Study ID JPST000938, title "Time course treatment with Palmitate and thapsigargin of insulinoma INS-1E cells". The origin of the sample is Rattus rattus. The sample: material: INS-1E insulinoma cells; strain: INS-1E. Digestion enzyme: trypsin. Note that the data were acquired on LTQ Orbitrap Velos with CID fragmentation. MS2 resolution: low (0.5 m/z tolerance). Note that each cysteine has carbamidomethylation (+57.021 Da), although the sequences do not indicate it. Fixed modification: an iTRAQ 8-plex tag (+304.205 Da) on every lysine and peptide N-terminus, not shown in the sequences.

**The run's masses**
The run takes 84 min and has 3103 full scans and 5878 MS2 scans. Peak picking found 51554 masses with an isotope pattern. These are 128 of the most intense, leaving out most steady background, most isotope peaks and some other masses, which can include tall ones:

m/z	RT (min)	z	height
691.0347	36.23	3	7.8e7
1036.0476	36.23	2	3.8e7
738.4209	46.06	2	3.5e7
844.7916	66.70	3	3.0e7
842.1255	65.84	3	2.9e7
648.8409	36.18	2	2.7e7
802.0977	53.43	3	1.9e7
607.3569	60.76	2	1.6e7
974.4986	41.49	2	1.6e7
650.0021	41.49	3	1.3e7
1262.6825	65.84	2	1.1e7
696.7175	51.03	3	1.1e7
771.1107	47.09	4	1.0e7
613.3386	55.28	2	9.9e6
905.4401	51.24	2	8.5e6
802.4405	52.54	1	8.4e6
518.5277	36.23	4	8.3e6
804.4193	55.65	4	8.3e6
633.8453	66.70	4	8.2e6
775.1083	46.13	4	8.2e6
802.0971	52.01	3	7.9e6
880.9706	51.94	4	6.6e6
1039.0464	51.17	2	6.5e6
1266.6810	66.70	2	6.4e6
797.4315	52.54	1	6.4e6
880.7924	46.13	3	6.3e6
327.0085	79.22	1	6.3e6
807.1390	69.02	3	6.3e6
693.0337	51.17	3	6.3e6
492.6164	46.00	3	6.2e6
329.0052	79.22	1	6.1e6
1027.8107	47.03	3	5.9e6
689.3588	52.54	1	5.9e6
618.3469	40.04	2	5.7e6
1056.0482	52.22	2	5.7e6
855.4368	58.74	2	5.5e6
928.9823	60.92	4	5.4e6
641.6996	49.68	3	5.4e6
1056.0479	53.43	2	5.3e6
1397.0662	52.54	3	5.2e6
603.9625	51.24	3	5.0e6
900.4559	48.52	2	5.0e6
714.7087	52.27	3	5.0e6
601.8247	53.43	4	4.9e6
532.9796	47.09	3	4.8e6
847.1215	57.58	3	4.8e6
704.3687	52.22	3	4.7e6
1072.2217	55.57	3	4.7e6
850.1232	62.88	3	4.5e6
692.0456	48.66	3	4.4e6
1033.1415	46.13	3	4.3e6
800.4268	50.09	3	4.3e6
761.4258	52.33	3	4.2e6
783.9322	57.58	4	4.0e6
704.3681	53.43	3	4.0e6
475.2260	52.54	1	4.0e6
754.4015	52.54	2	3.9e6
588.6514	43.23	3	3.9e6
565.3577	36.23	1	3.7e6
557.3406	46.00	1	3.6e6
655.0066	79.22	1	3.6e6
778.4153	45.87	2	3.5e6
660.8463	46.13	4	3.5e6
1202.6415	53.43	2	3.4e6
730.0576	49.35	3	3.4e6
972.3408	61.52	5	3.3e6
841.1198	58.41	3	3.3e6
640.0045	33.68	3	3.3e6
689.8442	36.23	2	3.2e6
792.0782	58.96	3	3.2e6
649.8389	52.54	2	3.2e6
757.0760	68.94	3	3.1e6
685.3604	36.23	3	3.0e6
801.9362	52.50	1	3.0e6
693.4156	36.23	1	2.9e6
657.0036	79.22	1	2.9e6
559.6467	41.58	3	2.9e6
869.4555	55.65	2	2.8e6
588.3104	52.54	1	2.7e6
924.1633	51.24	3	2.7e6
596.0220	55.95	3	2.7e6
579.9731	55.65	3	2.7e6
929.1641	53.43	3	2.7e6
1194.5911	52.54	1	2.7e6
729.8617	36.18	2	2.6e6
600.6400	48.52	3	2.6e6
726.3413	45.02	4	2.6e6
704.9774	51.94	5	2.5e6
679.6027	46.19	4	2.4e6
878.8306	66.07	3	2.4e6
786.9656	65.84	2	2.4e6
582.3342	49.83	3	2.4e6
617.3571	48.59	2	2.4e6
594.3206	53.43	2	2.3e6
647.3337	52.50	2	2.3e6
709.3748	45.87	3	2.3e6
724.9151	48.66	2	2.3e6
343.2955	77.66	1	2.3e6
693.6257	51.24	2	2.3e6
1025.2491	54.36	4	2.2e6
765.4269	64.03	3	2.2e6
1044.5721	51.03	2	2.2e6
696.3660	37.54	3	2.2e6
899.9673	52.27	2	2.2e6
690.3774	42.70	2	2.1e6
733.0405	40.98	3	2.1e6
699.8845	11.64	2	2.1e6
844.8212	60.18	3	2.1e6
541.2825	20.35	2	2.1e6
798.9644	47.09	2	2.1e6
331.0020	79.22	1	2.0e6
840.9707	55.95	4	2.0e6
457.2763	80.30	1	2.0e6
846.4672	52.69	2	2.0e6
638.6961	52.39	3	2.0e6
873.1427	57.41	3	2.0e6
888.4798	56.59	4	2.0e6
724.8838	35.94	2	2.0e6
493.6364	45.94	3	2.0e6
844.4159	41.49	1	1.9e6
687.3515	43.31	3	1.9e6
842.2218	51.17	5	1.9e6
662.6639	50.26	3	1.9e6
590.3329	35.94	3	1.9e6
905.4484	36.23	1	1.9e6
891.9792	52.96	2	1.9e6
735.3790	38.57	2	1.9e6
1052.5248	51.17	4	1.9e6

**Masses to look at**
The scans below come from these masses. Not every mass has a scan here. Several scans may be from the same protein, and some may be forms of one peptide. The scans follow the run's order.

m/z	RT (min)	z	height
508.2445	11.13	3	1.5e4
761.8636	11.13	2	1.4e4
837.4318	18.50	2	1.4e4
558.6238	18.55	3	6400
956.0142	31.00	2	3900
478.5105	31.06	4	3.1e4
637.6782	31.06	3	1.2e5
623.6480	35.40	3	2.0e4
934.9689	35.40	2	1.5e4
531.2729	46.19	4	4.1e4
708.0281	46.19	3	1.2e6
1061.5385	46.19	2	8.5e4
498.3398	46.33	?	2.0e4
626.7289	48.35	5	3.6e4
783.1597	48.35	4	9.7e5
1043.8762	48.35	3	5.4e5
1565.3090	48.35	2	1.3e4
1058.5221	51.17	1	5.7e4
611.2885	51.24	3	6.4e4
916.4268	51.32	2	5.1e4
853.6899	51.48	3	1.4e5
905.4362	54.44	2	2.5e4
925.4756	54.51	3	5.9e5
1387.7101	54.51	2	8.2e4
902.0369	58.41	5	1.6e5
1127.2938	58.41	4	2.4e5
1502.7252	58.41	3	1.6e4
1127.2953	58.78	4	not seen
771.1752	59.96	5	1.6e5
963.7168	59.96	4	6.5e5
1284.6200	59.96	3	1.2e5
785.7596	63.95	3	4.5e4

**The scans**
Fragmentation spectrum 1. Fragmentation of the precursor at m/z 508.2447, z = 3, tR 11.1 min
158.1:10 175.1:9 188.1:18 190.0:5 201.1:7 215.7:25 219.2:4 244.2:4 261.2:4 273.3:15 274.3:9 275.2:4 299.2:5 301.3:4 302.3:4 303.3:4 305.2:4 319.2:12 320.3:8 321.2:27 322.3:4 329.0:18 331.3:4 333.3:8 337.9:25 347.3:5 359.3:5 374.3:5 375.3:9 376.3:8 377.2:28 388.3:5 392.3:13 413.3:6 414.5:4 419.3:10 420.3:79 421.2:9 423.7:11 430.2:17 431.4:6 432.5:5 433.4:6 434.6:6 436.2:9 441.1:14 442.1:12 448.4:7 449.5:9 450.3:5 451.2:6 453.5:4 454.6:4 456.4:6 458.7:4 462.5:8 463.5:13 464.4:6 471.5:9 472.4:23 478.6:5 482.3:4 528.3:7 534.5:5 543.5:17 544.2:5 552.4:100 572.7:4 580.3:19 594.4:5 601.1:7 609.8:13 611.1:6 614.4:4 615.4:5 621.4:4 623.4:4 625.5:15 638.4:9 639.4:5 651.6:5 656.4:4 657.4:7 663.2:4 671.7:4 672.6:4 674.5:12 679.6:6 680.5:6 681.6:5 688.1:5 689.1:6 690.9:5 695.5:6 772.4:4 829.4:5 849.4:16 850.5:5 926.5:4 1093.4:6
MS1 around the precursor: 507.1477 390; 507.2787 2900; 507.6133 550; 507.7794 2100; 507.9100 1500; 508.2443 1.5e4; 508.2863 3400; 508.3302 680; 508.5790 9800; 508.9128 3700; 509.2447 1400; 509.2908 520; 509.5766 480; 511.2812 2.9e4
Identified fragments: 175.1 y1; 274.3 y2; 430.2 y3; 215.7 y3(2+); 273.3 y4(2+); 337.9 y5(2+); 423.7 y7(2+); 472.4 y8(2+); 420.3 b1; 580.3 b2; 849.4 b5; 1093.4 b7; 625.5 b8(2+); 158.1 y1-NH3; 413.3 y3-NH3; 528.3 y4-NH3; 463.5 y8-H2O(2+); 543.5 y9-H2O(2+); 392.3 a1; 552.4 a2 or y9(2+); 421.2 b1 isotope; 850.5 b5 isotope
Top hit: DCPGDEDRVR
Estimated probability: 99%

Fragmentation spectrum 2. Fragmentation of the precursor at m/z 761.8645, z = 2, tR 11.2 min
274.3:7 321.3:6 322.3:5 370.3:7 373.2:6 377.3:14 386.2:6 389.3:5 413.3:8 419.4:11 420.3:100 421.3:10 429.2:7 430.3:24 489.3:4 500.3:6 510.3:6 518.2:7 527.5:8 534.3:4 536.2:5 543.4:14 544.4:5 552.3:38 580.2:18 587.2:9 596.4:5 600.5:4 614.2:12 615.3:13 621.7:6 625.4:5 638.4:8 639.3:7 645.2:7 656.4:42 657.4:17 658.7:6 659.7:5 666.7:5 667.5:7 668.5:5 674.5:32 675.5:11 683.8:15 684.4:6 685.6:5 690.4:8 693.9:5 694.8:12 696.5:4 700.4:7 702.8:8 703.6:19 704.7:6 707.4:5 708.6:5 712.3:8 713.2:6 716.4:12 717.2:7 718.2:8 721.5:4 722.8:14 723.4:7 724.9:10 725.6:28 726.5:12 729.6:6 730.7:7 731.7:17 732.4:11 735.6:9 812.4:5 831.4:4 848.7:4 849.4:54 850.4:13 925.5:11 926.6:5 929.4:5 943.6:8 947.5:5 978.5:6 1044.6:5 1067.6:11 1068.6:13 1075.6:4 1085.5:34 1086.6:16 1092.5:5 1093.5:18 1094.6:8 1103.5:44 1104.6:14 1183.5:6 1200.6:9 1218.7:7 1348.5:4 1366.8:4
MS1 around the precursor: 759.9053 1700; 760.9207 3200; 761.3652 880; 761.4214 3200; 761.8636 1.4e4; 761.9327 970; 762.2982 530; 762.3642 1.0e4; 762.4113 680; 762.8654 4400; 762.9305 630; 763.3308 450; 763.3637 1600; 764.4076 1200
Same neutral mass as scan 1, in a different charge state and at about the same time. The peaks in common include that scan's b1, b2, b5, b7, y2 and y3.
Identified fragments: 274.3 y2; 430.3 y3; 674.5 y5; 943.6 y8; 1103.5 y9; 420.3 b1; 580.2 b2; 849.4 b5; 978.5 b6; 1093.5 b7; 413.3 y3-NH3; 656.4 y5-H2O; 925.5 y8-H2O; 716.4 b4-H2O; 831.4 b5-H2O; 1075.6 b7-H2O; 552.3 a2; 421.3 b1 isotope; 675.5 y5 isotope; 850.4 b5 isotope; 926.6 y8-H2O isotope; 1094.6 b7 isotope; 1104.6 y9 isotope
Top hit: DCPGDEDRVR
Estimated probability: 99%

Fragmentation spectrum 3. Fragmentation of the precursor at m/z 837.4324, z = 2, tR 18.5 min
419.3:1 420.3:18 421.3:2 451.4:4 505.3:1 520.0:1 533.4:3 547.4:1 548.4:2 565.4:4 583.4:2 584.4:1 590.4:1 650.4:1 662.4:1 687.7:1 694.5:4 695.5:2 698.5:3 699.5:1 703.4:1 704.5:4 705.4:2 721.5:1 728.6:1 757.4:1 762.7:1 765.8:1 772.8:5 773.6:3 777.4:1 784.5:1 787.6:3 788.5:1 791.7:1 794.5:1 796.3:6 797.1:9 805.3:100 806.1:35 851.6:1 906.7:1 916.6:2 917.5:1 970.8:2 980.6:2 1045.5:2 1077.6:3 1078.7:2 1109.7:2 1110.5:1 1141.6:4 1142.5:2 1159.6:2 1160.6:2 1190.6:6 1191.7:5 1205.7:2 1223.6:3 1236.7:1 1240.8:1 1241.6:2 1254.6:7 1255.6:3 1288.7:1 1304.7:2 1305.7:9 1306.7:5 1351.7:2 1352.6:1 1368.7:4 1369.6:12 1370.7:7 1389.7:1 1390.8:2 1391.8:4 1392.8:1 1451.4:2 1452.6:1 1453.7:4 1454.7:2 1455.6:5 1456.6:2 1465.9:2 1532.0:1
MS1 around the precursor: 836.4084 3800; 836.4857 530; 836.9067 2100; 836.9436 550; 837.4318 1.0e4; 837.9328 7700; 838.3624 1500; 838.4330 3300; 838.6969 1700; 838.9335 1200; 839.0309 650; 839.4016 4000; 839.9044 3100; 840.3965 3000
Identified fragments: 451.4 y1; 565.4 y2; 694.5 y3; 1141.6 y7; 1254.6 y8; 420.3 b1; 533.4 b2; 704.5 b4; 980.6 b6; 1109.7 b7; 1223.6 b8; 548.4 y2-NH3; 421.3 b1 isotope; 695.5 y3 isotope; 705.4 b4 isotope; 1110.5 b7 isotope; 1142.5 y7 isotope; 1255.6 y8 isotope
Top hit: DLGNM(ox)EENK
Estimated probability: 99%

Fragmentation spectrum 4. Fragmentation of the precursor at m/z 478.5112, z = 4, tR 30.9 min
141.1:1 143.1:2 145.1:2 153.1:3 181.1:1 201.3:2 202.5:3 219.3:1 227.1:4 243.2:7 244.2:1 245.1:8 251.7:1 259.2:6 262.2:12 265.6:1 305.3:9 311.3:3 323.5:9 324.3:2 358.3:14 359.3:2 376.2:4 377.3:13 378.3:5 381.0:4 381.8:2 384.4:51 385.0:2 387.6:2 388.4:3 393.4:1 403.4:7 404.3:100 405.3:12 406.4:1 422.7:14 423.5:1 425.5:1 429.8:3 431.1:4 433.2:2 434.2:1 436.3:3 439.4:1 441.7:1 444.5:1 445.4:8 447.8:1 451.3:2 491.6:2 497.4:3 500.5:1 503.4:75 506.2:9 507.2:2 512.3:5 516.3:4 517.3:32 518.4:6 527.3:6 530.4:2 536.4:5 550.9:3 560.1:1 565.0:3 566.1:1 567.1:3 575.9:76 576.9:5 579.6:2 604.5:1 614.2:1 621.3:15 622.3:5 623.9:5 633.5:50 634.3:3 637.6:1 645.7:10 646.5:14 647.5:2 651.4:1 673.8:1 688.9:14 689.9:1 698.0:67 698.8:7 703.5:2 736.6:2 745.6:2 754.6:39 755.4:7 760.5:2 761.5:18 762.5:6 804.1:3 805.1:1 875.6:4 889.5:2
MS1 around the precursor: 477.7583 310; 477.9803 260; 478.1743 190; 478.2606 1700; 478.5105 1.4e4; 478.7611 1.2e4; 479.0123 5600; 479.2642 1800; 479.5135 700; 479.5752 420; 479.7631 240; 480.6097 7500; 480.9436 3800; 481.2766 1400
Identified fragments: 262.2 y2; 377.3 y3; 506.2 y4; 621.3 y5; 311.3 y5(2+); 527.3 y6(2+); 575.9 y7(2+); 384.4 y7(3+); 633.5 y8(2+); 422.7 y8(3+); 698.0 y9(2+); 754.6 y10(2+); 503.4 y10(3+); 404.3 b1; 517.3 b2; 646.5 b3; 761.5 b4; 429.8 b5(2+); 645.7 b6(2+); 703.5 b7(2+); 245.1 y2-NH3; 688.9 y9-H2O(2+); 405.3 b1 isotope; 507.2 y4 isotope; 518.4 b2 isotope; 622.3 y5 isotope; 647.5 b3 isotope; 762.5 b4 isotope
Top hit: VIEDPKDEDSR
Estimated probability: 99%

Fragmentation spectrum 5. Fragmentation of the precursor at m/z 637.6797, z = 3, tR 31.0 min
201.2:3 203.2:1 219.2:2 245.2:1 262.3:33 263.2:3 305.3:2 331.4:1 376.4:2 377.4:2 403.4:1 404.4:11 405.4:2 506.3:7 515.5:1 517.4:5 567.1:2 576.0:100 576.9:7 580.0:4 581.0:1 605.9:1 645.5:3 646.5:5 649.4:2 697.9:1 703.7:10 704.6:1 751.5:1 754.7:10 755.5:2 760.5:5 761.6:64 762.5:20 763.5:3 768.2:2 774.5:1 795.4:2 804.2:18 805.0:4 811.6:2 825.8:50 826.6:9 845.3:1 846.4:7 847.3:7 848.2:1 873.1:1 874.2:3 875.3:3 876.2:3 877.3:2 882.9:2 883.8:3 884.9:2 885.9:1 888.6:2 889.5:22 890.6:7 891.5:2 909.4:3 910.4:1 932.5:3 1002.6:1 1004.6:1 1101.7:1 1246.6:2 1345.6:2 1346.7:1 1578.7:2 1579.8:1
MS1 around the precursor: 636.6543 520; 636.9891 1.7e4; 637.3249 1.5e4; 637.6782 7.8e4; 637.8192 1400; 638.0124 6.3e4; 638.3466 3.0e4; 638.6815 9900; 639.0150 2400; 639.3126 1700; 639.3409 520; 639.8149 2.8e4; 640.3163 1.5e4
Same neutral mass as scan 4, at another charge and at about the same time. Recurring here: that scan's b2, b3, b4, b7(2+), y2, y4, y7(2+) and y10(2+).
Identified fragments: 262.3 y2; 506.3 y4; 576.0 y7(2+); 754.7 y10(2+); 404.4 b1; 517.4 b2; 646.5 b3; 761.6 b4; 703.7 b7(2+); 825.8 b9(2+); 567.1 y7-H2O(2+); 405.4 b1 isotope; 762.5 b4 isotope
Top hit: VIEDPKDEDSR
Estimated probability: 99%

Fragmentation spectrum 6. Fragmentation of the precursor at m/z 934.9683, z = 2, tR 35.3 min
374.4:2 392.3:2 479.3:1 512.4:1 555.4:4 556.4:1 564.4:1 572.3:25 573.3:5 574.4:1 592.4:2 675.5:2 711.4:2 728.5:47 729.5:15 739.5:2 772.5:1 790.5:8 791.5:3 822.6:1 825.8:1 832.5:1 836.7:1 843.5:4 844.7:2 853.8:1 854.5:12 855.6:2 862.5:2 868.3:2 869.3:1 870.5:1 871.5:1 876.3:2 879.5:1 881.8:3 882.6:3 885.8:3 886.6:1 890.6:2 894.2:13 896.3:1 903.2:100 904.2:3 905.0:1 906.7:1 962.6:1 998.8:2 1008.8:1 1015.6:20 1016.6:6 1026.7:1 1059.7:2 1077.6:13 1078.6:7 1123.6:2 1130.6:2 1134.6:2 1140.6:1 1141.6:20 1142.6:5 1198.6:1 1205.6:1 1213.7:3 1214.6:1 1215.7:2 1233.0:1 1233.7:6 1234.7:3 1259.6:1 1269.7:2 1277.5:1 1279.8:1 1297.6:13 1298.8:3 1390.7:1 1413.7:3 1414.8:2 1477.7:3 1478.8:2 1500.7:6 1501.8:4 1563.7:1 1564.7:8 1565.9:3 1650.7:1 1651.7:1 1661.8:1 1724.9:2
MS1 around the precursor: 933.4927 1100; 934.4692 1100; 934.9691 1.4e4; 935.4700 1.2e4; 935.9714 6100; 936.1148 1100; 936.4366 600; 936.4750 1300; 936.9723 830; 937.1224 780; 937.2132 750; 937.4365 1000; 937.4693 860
Identified fragments: 572.3 y5; 728.5 y7; 843.5 y8; 1015.6 y10; 1130.6 y11; 1477.7 y14; 392.3 b1; 854.5 b5; 1141.6 b8; 1297.6 b10; 555.4 y5-NH3; 1123.6 b8-H2O; 1269.7 a10; 556.4 y5-NH3 isotope; 573.3 y5 isotope; 729.5 y7 isotope; 844.7 y8 isotope; 855.6 b5 isotope; 1016.6 y10 isotope; 1142.6 b8 isotope; 1298.8 b10 isotope; 1478.8 y14 isotope
Top hit: SSLM(ox)DTADGVPVNSR
Estimated probability: 99%

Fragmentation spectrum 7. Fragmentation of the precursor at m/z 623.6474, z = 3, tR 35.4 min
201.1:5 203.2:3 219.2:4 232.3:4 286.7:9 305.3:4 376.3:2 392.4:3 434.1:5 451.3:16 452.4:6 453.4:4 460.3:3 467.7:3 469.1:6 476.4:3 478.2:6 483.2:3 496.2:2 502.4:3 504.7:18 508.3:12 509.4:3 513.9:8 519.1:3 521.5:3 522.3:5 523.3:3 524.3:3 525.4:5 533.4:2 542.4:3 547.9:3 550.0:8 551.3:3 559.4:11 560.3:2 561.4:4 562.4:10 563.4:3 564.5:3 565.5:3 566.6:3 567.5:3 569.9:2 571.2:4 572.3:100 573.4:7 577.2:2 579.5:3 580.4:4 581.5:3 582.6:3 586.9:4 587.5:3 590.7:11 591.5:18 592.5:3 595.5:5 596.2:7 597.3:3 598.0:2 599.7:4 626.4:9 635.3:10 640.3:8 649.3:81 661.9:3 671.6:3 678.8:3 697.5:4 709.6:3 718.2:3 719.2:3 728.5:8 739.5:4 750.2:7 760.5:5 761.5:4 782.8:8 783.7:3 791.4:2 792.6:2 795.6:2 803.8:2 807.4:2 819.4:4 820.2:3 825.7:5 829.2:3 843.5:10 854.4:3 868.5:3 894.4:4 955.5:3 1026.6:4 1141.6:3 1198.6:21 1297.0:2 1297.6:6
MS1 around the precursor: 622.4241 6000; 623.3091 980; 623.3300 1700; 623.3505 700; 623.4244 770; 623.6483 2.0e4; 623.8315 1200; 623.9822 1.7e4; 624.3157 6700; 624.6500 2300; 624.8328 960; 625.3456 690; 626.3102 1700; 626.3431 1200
Same neutral mass as scan 6, at another charge and at about the same time. The peaks in common include that scan's b5, b8, b10, y5, y7 and y8.
Identified fragments: 376.3 y3; 572.3 y5; 286.7 y5(2+); 728.5 y7; 843.5 y8; 508.3 y10(2+); 854.4 b5; 955.5 b6; 1026.6 b7; 513.9 b7(2+); 1141.6 b8; 1198.6 b9; 1297.6 b10; 649.3 b10(2+); 504.7 b7-H2O(2+); 562.4 b8-H2O(2+); 590.7 b9-H2O(2+); 640.3 b10-H2O(2+); 451.3 a2; 573.4 y5 isotope
Top hit: SSLM(ox)DTADGVPVNSR
Estimated probability: 99%

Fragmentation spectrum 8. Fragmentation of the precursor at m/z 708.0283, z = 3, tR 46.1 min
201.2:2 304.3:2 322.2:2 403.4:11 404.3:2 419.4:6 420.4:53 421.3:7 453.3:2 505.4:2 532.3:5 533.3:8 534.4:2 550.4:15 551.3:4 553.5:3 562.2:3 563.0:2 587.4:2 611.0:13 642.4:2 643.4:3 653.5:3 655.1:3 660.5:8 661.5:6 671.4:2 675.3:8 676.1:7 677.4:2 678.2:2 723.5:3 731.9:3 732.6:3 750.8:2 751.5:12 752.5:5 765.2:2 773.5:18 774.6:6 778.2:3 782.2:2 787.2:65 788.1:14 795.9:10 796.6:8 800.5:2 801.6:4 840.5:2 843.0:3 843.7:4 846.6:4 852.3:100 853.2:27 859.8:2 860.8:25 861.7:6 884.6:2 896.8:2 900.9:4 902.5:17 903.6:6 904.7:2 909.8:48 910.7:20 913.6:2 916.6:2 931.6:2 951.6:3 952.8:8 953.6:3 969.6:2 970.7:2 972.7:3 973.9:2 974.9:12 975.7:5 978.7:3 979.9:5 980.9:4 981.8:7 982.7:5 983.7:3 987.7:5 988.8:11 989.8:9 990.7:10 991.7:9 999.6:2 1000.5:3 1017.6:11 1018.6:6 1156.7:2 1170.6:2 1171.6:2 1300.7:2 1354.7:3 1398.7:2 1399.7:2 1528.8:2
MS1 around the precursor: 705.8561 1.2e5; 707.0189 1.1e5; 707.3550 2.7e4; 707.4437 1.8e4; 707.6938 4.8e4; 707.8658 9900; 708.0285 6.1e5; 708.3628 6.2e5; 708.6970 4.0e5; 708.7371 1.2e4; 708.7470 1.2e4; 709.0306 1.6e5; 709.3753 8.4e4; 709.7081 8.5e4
Identified fragments: 304.3 y2; 403.4 y3; 532.3 y4; 660.5 y5; 773.5 y6; 902.5 y7; 1017.6 y8; 852.3 y13(2+); 420.4 b1; 533.3 b2; 751.5 b3; 553.5 b6(2+); 611.0 b7(2+); 731.9 b9(2+); 860.8 b11(2+); 909.8 b12(2+); 974.9 b13(2+); 643.4 y5-NH3; 884.6 y7-H2O; 999.6 y8-H2O; 1000.5 y8-NH3; 505.4 a2; 787.2 b10-H2O(2+) or y12-NH3(2+); 404.3 y3 isotope; 421.3 b1 isotope; 534.4 b2 isotope; 752.5 b3 isotope; 774.6 y6 isotope; 903.6 y7 isotope; 1018.6 y8 isotope
Top hit: DIW(diox)PTRDEIQEVER
Estimated probability: 90%

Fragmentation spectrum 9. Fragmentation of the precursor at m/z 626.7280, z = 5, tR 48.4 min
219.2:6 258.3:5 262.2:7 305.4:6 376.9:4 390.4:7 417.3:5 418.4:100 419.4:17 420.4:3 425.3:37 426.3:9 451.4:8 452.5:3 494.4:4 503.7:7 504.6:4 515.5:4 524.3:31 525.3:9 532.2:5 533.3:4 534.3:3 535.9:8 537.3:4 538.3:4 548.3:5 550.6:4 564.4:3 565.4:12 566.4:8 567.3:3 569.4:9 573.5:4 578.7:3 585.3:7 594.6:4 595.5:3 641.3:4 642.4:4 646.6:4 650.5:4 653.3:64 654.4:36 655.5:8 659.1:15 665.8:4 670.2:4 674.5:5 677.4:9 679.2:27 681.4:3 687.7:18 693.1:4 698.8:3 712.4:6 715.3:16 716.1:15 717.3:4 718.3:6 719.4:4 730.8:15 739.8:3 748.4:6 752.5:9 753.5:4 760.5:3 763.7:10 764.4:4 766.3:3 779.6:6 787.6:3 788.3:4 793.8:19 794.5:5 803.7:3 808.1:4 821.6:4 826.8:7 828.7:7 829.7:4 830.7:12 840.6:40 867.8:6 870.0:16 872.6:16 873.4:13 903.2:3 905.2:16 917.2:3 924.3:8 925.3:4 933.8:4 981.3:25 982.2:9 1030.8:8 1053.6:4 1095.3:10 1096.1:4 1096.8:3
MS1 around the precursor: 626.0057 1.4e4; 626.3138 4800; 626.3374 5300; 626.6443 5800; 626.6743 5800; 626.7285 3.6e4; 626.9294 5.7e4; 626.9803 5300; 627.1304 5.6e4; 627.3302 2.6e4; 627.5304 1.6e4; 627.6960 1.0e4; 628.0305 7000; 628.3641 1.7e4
Identified fragments: 262.2 y2; 425.3 y3; 524.3 y4; 653.3 y5; 752.5 y6; 1053.6 y9; 642.4 y11(2+); 763.7 y13(2+); 872.6 y20(3+); 905.2 y21(3+); 418.4 b1; 515.5 b2; 390.4 a1; 419.4 b1 isotope; 426.3 y3 isotope; 525.3 y4 isotope; 654.4 y5 isotope; 753.5 y6 isotope
Top hit: LPPPADYNKEITEGDEVEVYSR
Estimated probability: 99%

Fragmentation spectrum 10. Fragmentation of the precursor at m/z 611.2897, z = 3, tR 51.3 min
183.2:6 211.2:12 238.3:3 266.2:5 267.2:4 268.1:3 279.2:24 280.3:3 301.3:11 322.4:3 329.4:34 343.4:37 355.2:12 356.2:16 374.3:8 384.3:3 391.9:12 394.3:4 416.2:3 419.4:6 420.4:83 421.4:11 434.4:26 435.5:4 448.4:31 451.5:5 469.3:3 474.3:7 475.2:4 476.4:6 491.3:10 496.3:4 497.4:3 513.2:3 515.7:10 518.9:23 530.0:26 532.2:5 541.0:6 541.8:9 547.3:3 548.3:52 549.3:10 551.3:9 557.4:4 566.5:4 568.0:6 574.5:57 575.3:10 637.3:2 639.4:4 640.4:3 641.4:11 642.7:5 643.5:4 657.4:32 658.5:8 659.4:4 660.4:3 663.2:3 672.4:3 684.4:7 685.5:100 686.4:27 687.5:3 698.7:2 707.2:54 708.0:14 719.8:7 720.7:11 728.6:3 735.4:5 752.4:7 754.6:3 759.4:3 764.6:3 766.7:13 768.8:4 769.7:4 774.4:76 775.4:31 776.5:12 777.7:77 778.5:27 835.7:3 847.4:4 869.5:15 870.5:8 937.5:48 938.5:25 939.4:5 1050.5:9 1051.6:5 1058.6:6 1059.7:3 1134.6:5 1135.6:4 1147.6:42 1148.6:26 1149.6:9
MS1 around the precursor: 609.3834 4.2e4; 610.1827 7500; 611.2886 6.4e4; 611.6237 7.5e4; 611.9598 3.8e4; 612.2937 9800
Identified fragments: 279.2 y2; 416.2 y3; 774.4 y6; 937.5 y7; 1050.5 y8; 1147.6 y9; 707.2 y12(2+); 420.4 b1; 491.3 b2; 548.3 b3; 685.5 b4; 343.4 b4(2+); 391.9 b5(2+); 448.4 b6(2+); 1058.6 b7; 530.0 b7(2+); 777.7 b11(2+); 657.4 a4; 421.4 b1 isotope; 549.3 b3 isotope; 686.4 b4 isotope; 775.4 y6 isotope; 938.5 y7 isotope; 1051.6 y8 isotope; 1059.7 b7 isotope; 1148.6 y9 isotope
Top hit: DAGHPLYPFNDPY, carrying a sodium ion in place of a proton (+21.982 Da) at an undetermined site
Estimated probability: 90%

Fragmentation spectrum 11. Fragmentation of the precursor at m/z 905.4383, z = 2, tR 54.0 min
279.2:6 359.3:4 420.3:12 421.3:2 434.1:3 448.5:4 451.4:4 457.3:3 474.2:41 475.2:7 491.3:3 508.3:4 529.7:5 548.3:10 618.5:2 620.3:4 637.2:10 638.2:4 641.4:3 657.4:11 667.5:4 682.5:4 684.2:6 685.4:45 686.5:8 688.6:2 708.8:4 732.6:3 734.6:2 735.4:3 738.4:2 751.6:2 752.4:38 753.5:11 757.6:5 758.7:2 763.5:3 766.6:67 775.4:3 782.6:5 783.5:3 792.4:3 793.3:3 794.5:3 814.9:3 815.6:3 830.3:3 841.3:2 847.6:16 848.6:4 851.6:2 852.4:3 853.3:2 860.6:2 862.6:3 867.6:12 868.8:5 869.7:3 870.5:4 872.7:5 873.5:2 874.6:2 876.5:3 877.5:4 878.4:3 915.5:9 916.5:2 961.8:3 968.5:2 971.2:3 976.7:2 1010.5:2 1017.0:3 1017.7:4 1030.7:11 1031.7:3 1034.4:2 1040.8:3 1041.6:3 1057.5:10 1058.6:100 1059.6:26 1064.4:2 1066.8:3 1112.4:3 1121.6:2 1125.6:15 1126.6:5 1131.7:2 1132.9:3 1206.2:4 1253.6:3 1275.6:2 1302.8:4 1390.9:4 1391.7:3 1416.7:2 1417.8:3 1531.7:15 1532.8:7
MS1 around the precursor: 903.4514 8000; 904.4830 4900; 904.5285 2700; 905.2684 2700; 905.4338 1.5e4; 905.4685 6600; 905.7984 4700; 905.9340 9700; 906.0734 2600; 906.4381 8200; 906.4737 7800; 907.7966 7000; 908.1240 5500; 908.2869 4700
Against scan 10, the neutral mass is about 21.99 Da lighter. Recurring here: that scan's b1, b2, b3, b4, b7 and y2. Moved by the same mass, divided by the ion's charge: that scan's b11(2+) to 766.6, y6 to 752.4, y7 to 915.5, y9 to 1125.6.
Identified fragments: 279.2 y2; 508.3 y4; 752.4 y6; 915.5 y7; 1125.6 y9; 420.3 b1; 491.3 b2; 548.3 b3; 685.4 b4; 1058.6 b7; 1302.8 b9; 1416.7 b10; 1531.7 b11; 766.6 b11(2+); 637.2 y5-H2O; 735.4 y6-NH3; 1010.5 y8-H2O; 667.5 b4-H2O; 877.5 b6-H2O; 657.4 a4; 867.6 a6; 1030.7 a7; 421.3 b1 isotope; 686.5 b4 isotope; 753.5 y6 isotope; 878.4 b6-H2O isotope; 916.5 y7 isotope; 1059.6 b7 isotope; 1126.6 y9 isotope; 1532.8 b11 isotope
Top hit: DAGHPLYPFNDPY
Estimated probability: 99%

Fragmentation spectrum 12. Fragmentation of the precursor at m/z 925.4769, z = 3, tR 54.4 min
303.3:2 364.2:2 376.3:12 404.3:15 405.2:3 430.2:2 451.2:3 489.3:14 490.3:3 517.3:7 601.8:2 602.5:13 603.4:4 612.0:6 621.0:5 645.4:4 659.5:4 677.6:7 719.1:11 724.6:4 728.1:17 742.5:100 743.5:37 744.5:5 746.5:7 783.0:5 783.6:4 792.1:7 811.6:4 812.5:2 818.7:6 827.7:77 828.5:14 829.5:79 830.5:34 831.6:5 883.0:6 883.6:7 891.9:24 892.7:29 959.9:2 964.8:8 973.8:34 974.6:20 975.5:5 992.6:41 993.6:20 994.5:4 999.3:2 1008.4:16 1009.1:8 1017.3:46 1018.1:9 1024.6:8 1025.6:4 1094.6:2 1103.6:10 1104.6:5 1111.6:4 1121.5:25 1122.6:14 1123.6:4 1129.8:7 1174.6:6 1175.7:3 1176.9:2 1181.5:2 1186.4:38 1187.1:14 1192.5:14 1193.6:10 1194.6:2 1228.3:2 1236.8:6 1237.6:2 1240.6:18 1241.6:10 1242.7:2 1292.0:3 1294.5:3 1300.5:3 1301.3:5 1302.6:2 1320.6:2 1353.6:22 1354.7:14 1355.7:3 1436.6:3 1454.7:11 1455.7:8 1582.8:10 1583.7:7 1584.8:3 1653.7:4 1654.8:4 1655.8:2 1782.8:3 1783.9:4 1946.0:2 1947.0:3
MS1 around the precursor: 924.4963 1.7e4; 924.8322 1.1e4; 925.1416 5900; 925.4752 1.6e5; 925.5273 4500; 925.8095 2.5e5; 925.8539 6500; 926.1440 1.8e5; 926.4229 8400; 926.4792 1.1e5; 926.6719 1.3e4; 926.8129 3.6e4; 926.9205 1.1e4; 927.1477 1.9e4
Identified fragments: 303.3 y2; 404.3 y3; 517.3 y4; 645.4 y5; 742.5 y6; 829.5 y7; 992.6 y8; 1121.5 y9; 1192.5 y10; 1320.6 y11; 376.3 b1; 489.3 b2; 602.5 b3; 659.5 b4; 746.5 b5; 1024.6 b7; 1111.6 b8; 1240.6 b9; 1353.6 b10; 1454.7 b11; 728.1 b11(2+); 1582.8 b12; 1653.7 b13; 827.7 b13(2+); 1782.8 b14; 891.9 b14(2+); 1946.0 b15; 973.8 b15(2+); 1017.3 b16(2+); 1186.4 b19(2+); 1236.8 b20(2+); 1103.6 y9-H2O; 1174.6 y10-H2O; 719.1 b11-H2O(2+); 783.0 b12-H2O(2+); 883.0 b14-H2O(2+); 405.2 y3 isotope; 490.3 b2 isotope; 603.4 b3 isotope; 743.5 y6 isotope; 830.5 y7 isotope; 993.6 y8 isotope; 1025.6 b7 isotope; 1122.6 y9 isotope; 1175.7 y10-H2O isotope; 1193.6 y10 isotope; 1241.6 b9 isotope; 1354.7 b10 isotope; 1455.7 b11 isotope; 1583.7 b12 isotope; 1654.8 b13 isotope; 1783.9 b14 isotope; 1947.0 b15 isotope
Top hit: AILGSYDSELTQAEYSPQLTQR
Estimated probability: 99%

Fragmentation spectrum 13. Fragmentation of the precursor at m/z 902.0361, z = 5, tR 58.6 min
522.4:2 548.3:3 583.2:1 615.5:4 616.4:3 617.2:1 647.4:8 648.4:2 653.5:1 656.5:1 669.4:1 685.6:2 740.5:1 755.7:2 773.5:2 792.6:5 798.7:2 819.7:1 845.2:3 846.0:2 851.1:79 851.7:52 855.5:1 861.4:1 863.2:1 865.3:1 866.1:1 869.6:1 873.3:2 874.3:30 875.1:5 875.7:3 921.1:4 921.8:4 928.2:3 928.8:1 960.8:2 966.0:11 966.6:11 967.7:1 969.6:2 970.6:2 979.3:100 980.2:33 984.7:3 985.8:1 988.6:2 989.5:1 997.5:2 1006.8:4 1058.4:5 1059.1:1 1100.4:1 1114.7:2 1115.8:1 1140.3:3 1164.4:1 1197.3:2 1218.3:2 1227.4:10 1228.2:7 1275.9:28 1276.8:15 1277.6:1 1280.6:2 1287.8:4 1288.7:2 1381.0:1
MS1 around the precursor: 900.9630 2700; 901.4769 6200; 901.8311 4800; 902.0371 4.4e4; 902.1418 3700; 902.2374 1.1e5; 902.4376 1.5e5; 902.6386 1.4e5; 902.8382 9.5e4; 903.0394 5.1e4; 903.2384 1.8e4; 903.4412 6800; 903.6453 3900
Identified fragments: 984.7 y16(2+); 1227.4 y20(2+); 1275.9 y21(2+); 851.1 y21(3+); 548.3 b2; 647.4 b3; 988.6 b6; 792.6 b12(2+); 874.3 b13(2+); 979.3 b15(2+); 1140.3 b18(2+); 648.4 b3 isotope; 989.5 b6 isotope
Top hit: ENVPEDSRPPTGYPLPPQIFNESQYRGDYDAFFEAR
Estimated probability: 99%

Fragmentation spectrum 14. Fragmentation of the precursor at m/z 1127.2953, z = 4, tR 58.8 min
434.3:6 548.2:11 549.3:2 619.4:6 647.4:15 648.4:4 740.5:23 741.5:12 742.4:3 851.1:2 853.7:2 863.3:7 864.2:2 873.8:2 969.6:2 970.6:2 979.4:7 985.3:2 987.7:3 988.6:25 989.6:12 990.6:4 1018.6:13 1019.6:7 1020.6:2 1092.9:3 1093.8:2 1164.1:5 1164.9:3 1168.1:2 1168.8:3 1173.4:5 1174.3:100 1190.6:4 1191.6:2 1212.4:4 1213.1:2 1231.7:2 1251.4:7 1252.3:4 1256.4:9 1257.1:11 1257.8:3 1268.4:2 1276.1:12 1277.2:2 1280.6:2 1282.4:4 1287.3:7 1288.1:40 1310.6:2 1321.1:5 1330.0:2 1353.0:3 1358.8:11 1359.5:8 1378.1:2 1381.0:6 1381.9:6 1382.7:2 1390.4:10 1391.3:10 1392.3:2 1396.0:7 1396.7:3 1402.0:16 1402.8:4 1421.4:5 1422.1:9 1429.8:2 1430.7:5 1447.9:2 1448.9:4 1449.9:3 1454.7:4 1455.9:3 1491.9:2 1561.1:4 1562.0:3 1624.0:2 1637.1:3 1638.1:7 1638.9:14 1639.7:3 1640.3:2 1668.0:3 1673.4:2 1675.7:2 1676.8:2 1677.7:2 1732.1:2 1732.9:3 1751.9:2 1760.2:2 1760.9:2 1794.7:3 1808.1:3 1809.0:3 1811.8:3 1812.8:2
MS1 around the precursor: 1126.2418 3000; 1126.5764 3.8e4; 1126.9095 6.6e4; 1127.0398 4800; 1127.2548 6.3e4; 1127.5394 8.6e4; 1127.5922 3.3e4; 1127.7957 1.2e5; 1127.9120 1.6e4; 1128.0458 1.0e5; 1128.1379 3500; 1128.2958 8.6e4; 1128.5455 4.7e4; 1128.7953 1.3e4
Same neutral mass as scan 13, at another charge and at about the same time. The peaks in common include scan 13's b2, b3 and b6.
Identified fragments: 740.5 y6; 1018.6 y8; 1190.6 y10; 1381.0 y23(2+); 434.3 b1; 548.2 b2; 647.4 b3; 988.6 b6; 1256.4 b30(3+); 970.6 b6-H2O; 619.4 a3; 549.3 b2 isotope; 648.4 b3 isotope; 741.5 y6 isotope; 989.6 b6 isotope; 1019.6 y8 isotope; 1191.6 y10 isotope
Top hit: ENVPEDSRPPTGYPLPPQIFNESQYRGDYDAFFEAR
Estimated probability: 90%

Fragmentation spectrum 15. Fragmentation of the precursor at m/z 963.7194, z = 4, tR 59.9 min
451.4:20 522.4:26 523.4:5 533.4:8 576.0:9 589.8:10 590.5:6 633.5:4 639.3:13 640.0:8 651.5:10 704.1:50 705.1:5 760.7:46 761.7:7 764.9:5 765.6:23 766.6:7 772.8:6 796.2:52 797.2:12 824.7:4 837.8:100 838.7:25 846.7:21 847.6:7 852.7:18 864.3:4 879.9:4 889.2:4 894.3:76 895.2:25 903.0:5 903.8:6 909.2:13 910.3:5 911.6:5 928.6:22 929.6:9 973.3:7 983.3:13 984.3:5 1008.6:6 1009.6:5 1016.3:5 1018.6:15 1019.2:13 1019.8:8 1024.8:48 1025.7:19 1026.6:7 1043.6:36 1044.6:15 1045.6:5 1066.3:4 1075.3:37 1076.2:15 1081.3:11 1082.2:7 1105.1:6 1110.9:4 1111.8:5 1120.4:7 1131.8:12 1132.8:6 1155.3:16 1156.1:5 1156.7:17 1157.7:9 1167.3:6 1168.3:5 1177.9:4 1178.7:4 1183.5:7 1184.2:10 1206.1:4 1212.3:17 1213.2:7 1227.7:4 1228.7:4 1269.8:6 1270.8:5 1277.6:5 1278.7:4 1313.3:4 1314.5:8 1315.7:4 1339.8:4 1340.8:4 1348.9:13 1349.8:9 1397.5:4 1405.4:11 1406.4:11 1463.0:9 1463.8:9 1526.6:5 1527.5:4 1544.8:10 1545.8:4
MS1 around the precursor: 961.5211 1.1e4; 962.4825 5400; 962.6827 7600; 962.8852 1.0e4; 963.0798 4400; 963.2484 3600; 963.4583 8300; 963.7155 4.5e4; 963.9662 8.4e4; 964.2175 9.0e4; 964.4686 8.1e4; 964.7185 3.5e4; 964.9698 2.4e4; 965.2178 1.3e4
Identified fragments: 451.4 y1; 522.4 y2; 651.5 y3; 765.6 y4; 928.6 y5; 1043.6 y6; 1156.7 y7; 1227.7 y8; 852.7 y12(2+); 909.2 y13(2+); 1024.8 y15(2+); 1081.3 y16(2+); 1131.8 y17(2+); 1167.3 y18(2+); 1008.6 b5; 1178.7 b7; 589.8 b7(2+); 1277.6 b8; 639.3 b8(2+); 704.1 b9(2+); 760.7 b10(2+); 796.2 b11(2+); 846.7 b12(2+); 903.0 b13(2+); 983.3 b14(2+); 1018.6 b15(2+); 1075.3 b16(2+); 1155.3 b17(2+); 1212.3 b18(2+); 1269.8 b19(2+); 1313.3 b20(2+); 1348.9 b21(2+); 1405.4 b22(2+); 1463.0 b23(2+); 633.5 y3-H2O; 523.4 y2 isotope; 766.6 y4 isotope; 929.6 y5 isotope; 1044.6 y6 isotope; 1157.7 y7 isotope; 1228.7 y8 isotope; 1278.7 b8 isotope
Top hit: CHQYDGLVELATICALCNDSALDYNEAK
Estimated probability: 99%

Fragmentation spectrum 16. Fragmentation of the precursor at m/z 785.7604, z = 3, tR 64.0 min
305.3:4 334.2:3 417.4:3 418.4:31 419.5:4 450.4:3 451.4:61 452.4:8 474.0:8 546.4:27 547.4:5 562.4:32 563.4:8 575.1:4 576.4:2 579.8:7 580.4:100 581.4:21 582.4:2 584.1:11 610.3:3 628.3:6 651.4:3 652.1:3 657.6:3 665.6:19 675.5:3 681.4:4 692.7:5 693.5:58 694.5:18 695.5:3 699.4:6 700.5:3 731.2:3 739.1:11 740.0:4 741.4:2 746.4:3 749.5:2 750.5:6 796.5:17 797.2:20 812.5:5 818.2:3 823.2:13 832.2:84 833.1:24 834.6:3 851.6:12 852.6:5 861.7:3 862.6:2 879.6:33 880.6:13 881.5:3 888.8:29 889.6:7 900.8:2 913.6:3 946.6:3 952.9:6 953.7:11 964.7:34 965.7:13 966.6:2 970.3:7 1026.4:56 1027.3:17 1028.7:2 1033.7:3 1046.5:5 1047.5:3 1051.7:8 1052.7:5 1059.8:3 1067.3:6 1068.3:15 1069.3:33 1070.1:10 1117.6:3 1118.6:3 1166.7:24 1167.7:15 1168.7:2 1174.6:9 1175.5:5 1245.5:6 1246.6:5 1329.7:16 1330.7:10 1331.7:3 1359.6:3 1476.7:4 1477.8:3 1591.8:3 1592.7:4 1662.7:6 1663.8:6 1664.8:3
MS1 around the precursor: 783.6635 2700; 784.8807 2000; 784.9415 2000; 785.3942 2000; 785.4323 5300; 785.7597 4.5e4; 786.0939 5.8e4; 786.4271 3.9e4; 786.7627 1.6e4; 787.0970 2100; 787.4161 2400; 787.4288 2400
Identified fragments: 451.4 y1; 580.4 y2; 879.6 y5; 418.4 b1; 546.4 b2; 750.5 b4; 851.6 b5; 964.7 b6; 1051.7 b7; 1166.7 b8; 584.1 b8(2+); 1329.7 b9; 1476.7 b10; 739.1 b10(2+); 1591.8 b11; 796.5 b11(2+); 888.8 b13(2+); 562.4 y2-H2O; 861.7 y5-H2O; 834.6 b5-NH3; 946.6 b6-H2O; 665.6 b9(2+) or a3; 693.5 y3 or b3; 823.2 b12-H2O(2+) or y12-H2O(2+); 832.2 y12(2+) or b12(2+); 419.5 b1 isotope; 452.4 y1 isotope; 547.4 b2 isotope; 581.4 y2 isotope; 852.6 b5 isotope; 880.6 y5 isotope; 965.7 b6 isotope; 1052.7 b7 isotope; 1167.7 b8 isotope; 1330.7 b9 isotope; 1477.8 b10 isotope; 1592.7 b11 isotope
Top hit: IQFGTLSDYFDALEK
Estimated probability: 99%

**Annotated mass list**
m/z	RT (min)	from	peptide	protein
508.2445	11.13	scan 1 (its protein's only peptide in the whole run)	DCPGDEDRVR	Ccdc22 (rests on one peptide)
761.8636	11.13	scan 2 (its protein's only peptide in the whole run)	DCPGDEDRVR	Ccdc22 (rests on one peptide)
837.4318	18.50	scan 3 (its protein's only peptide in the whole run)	DLGNM(ox)EENK	Alcam (rests on one peptide)
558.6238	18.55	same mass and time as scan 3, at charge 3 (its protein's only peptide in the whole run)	DLGNM(ox)EENK	Alcam (rests on one peptide)
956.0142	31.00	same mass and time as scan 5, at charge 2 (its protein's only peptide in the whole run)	VIEDPKDEDSR	Trmt5 (rests on one peptide)
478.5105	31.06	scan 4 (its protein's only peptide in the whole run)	VIEDPKDEDSR	Trmt5 (rests on one peptide)
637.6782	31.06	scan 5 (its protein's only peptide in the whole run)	VIEDPKDEDSR	Trmt5 (rests on one peptide)
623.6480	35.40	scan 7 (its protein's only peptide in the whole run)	SSLM(ox)DTADGVPVNSR	Dip2b (rests on one peptide)
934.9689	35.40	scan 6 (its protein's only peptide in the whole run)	SSLM(ox)DTADGVPVNSR	Dip2b (rests on one peptide)
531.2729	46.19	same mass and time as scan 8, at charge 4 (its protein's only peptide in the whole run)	DIW(diox)PTRDEIQEVER	Aco1 (rests on one peptide)
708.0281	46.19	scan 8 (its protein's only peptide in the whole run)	DIW(diox)PTRDEIQEVER	Aco1 (rests on one peptide)
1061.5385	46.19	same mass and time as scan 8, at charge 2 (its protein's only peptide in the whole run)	DIW(diox)PTRDEIQEVER	Aco1 (rests on one peptide)
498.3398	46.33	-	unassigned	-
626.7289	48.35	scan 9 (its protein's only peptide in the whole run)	LPPPADYNKEITEGDEVEVYSR	Fxr2 (rests on one peptide)
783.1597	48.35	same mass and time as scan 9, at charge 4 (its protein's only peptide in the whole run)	LPPPADYNKEITEGDEVEVYSR	Fxr2 (rests on one peptide)
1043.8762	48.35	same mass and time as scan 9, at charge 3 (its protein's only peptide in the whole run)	LPPPADYNKEITEGDEVEVYSR	Fxr2 (rests on one peptide)
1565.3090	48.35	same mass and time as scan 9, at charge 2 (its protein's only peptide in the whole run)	LPPPADYNKEITEGDEVEVYSR	Fxr2 (rests on one peptide)
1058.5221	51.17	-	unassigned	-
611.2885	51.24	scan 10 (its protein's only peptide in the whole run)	DAGHPLYPFNDPY with a sodium ion in place of a proton (+21.982 Da) (unlocalised)	Akr1a1 (rests on one peptide)
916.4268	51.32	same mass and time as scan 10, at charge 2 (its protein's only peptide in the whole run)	DAGHPLYPFNDPY and a sodium ion in place of a proton (+21.982 Da), position not fixed by the fragments	Akr1a1 (rests on one peptide)
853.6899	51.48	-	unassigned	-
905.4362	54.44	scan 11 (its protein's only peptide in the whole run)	DAGHPLYPFNDPY	Akr1a1 (rests on one peptide)
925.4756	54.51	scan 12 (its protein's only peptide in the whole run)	AILGSYDSELTQAEYSPQLTQR	Mad1l1 (rests on one peptide)
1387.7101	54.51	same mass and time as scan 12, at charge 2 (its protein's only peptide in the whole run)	AILGSYDSELTQAEYSPQLTQR	Mad1l1 (rests on one peptide)
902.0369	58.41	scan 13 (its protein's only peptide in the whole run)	ENVPEDSRPPTGYPLPPQIFNESQYRGDYDAFFEAR	Sh3bgrl (rests on one peptide)
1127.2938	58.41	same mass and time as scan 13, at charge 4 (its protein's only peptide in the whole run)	ENVPEDSRPPTGYPLPPQIFNESQYRGDYDAFFEAR	Sh3bgrl (rests on one peptide)
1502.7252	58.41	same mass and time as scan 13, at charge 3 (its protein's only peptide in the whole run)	ENVPEDSRPPTGYPLPPQIFNESQYRGDYDAFFEAR	Sh3bgrl (rests on one peptide)
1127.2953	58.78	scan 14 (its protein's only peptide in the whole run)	ENVPEDSRPPTGYPLPPQIFNESQYRGDYDAFFEAR	Sh3bgrl (rests on one peptide)
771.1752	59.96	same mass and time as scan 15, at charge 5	CHQYDGLVELATICALCNDSALDYNEAK	Atp2a2
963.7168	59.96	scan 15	CHQYDGLVELATICALCNDSALDYNEAK	Atp2a2
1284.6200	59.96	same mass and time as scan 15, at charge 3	CHQYDGLVELATICALCNDSALDYNEAK	Atp2a2
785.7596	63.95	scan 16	IQFGTLSDYFDALEK	Man2a1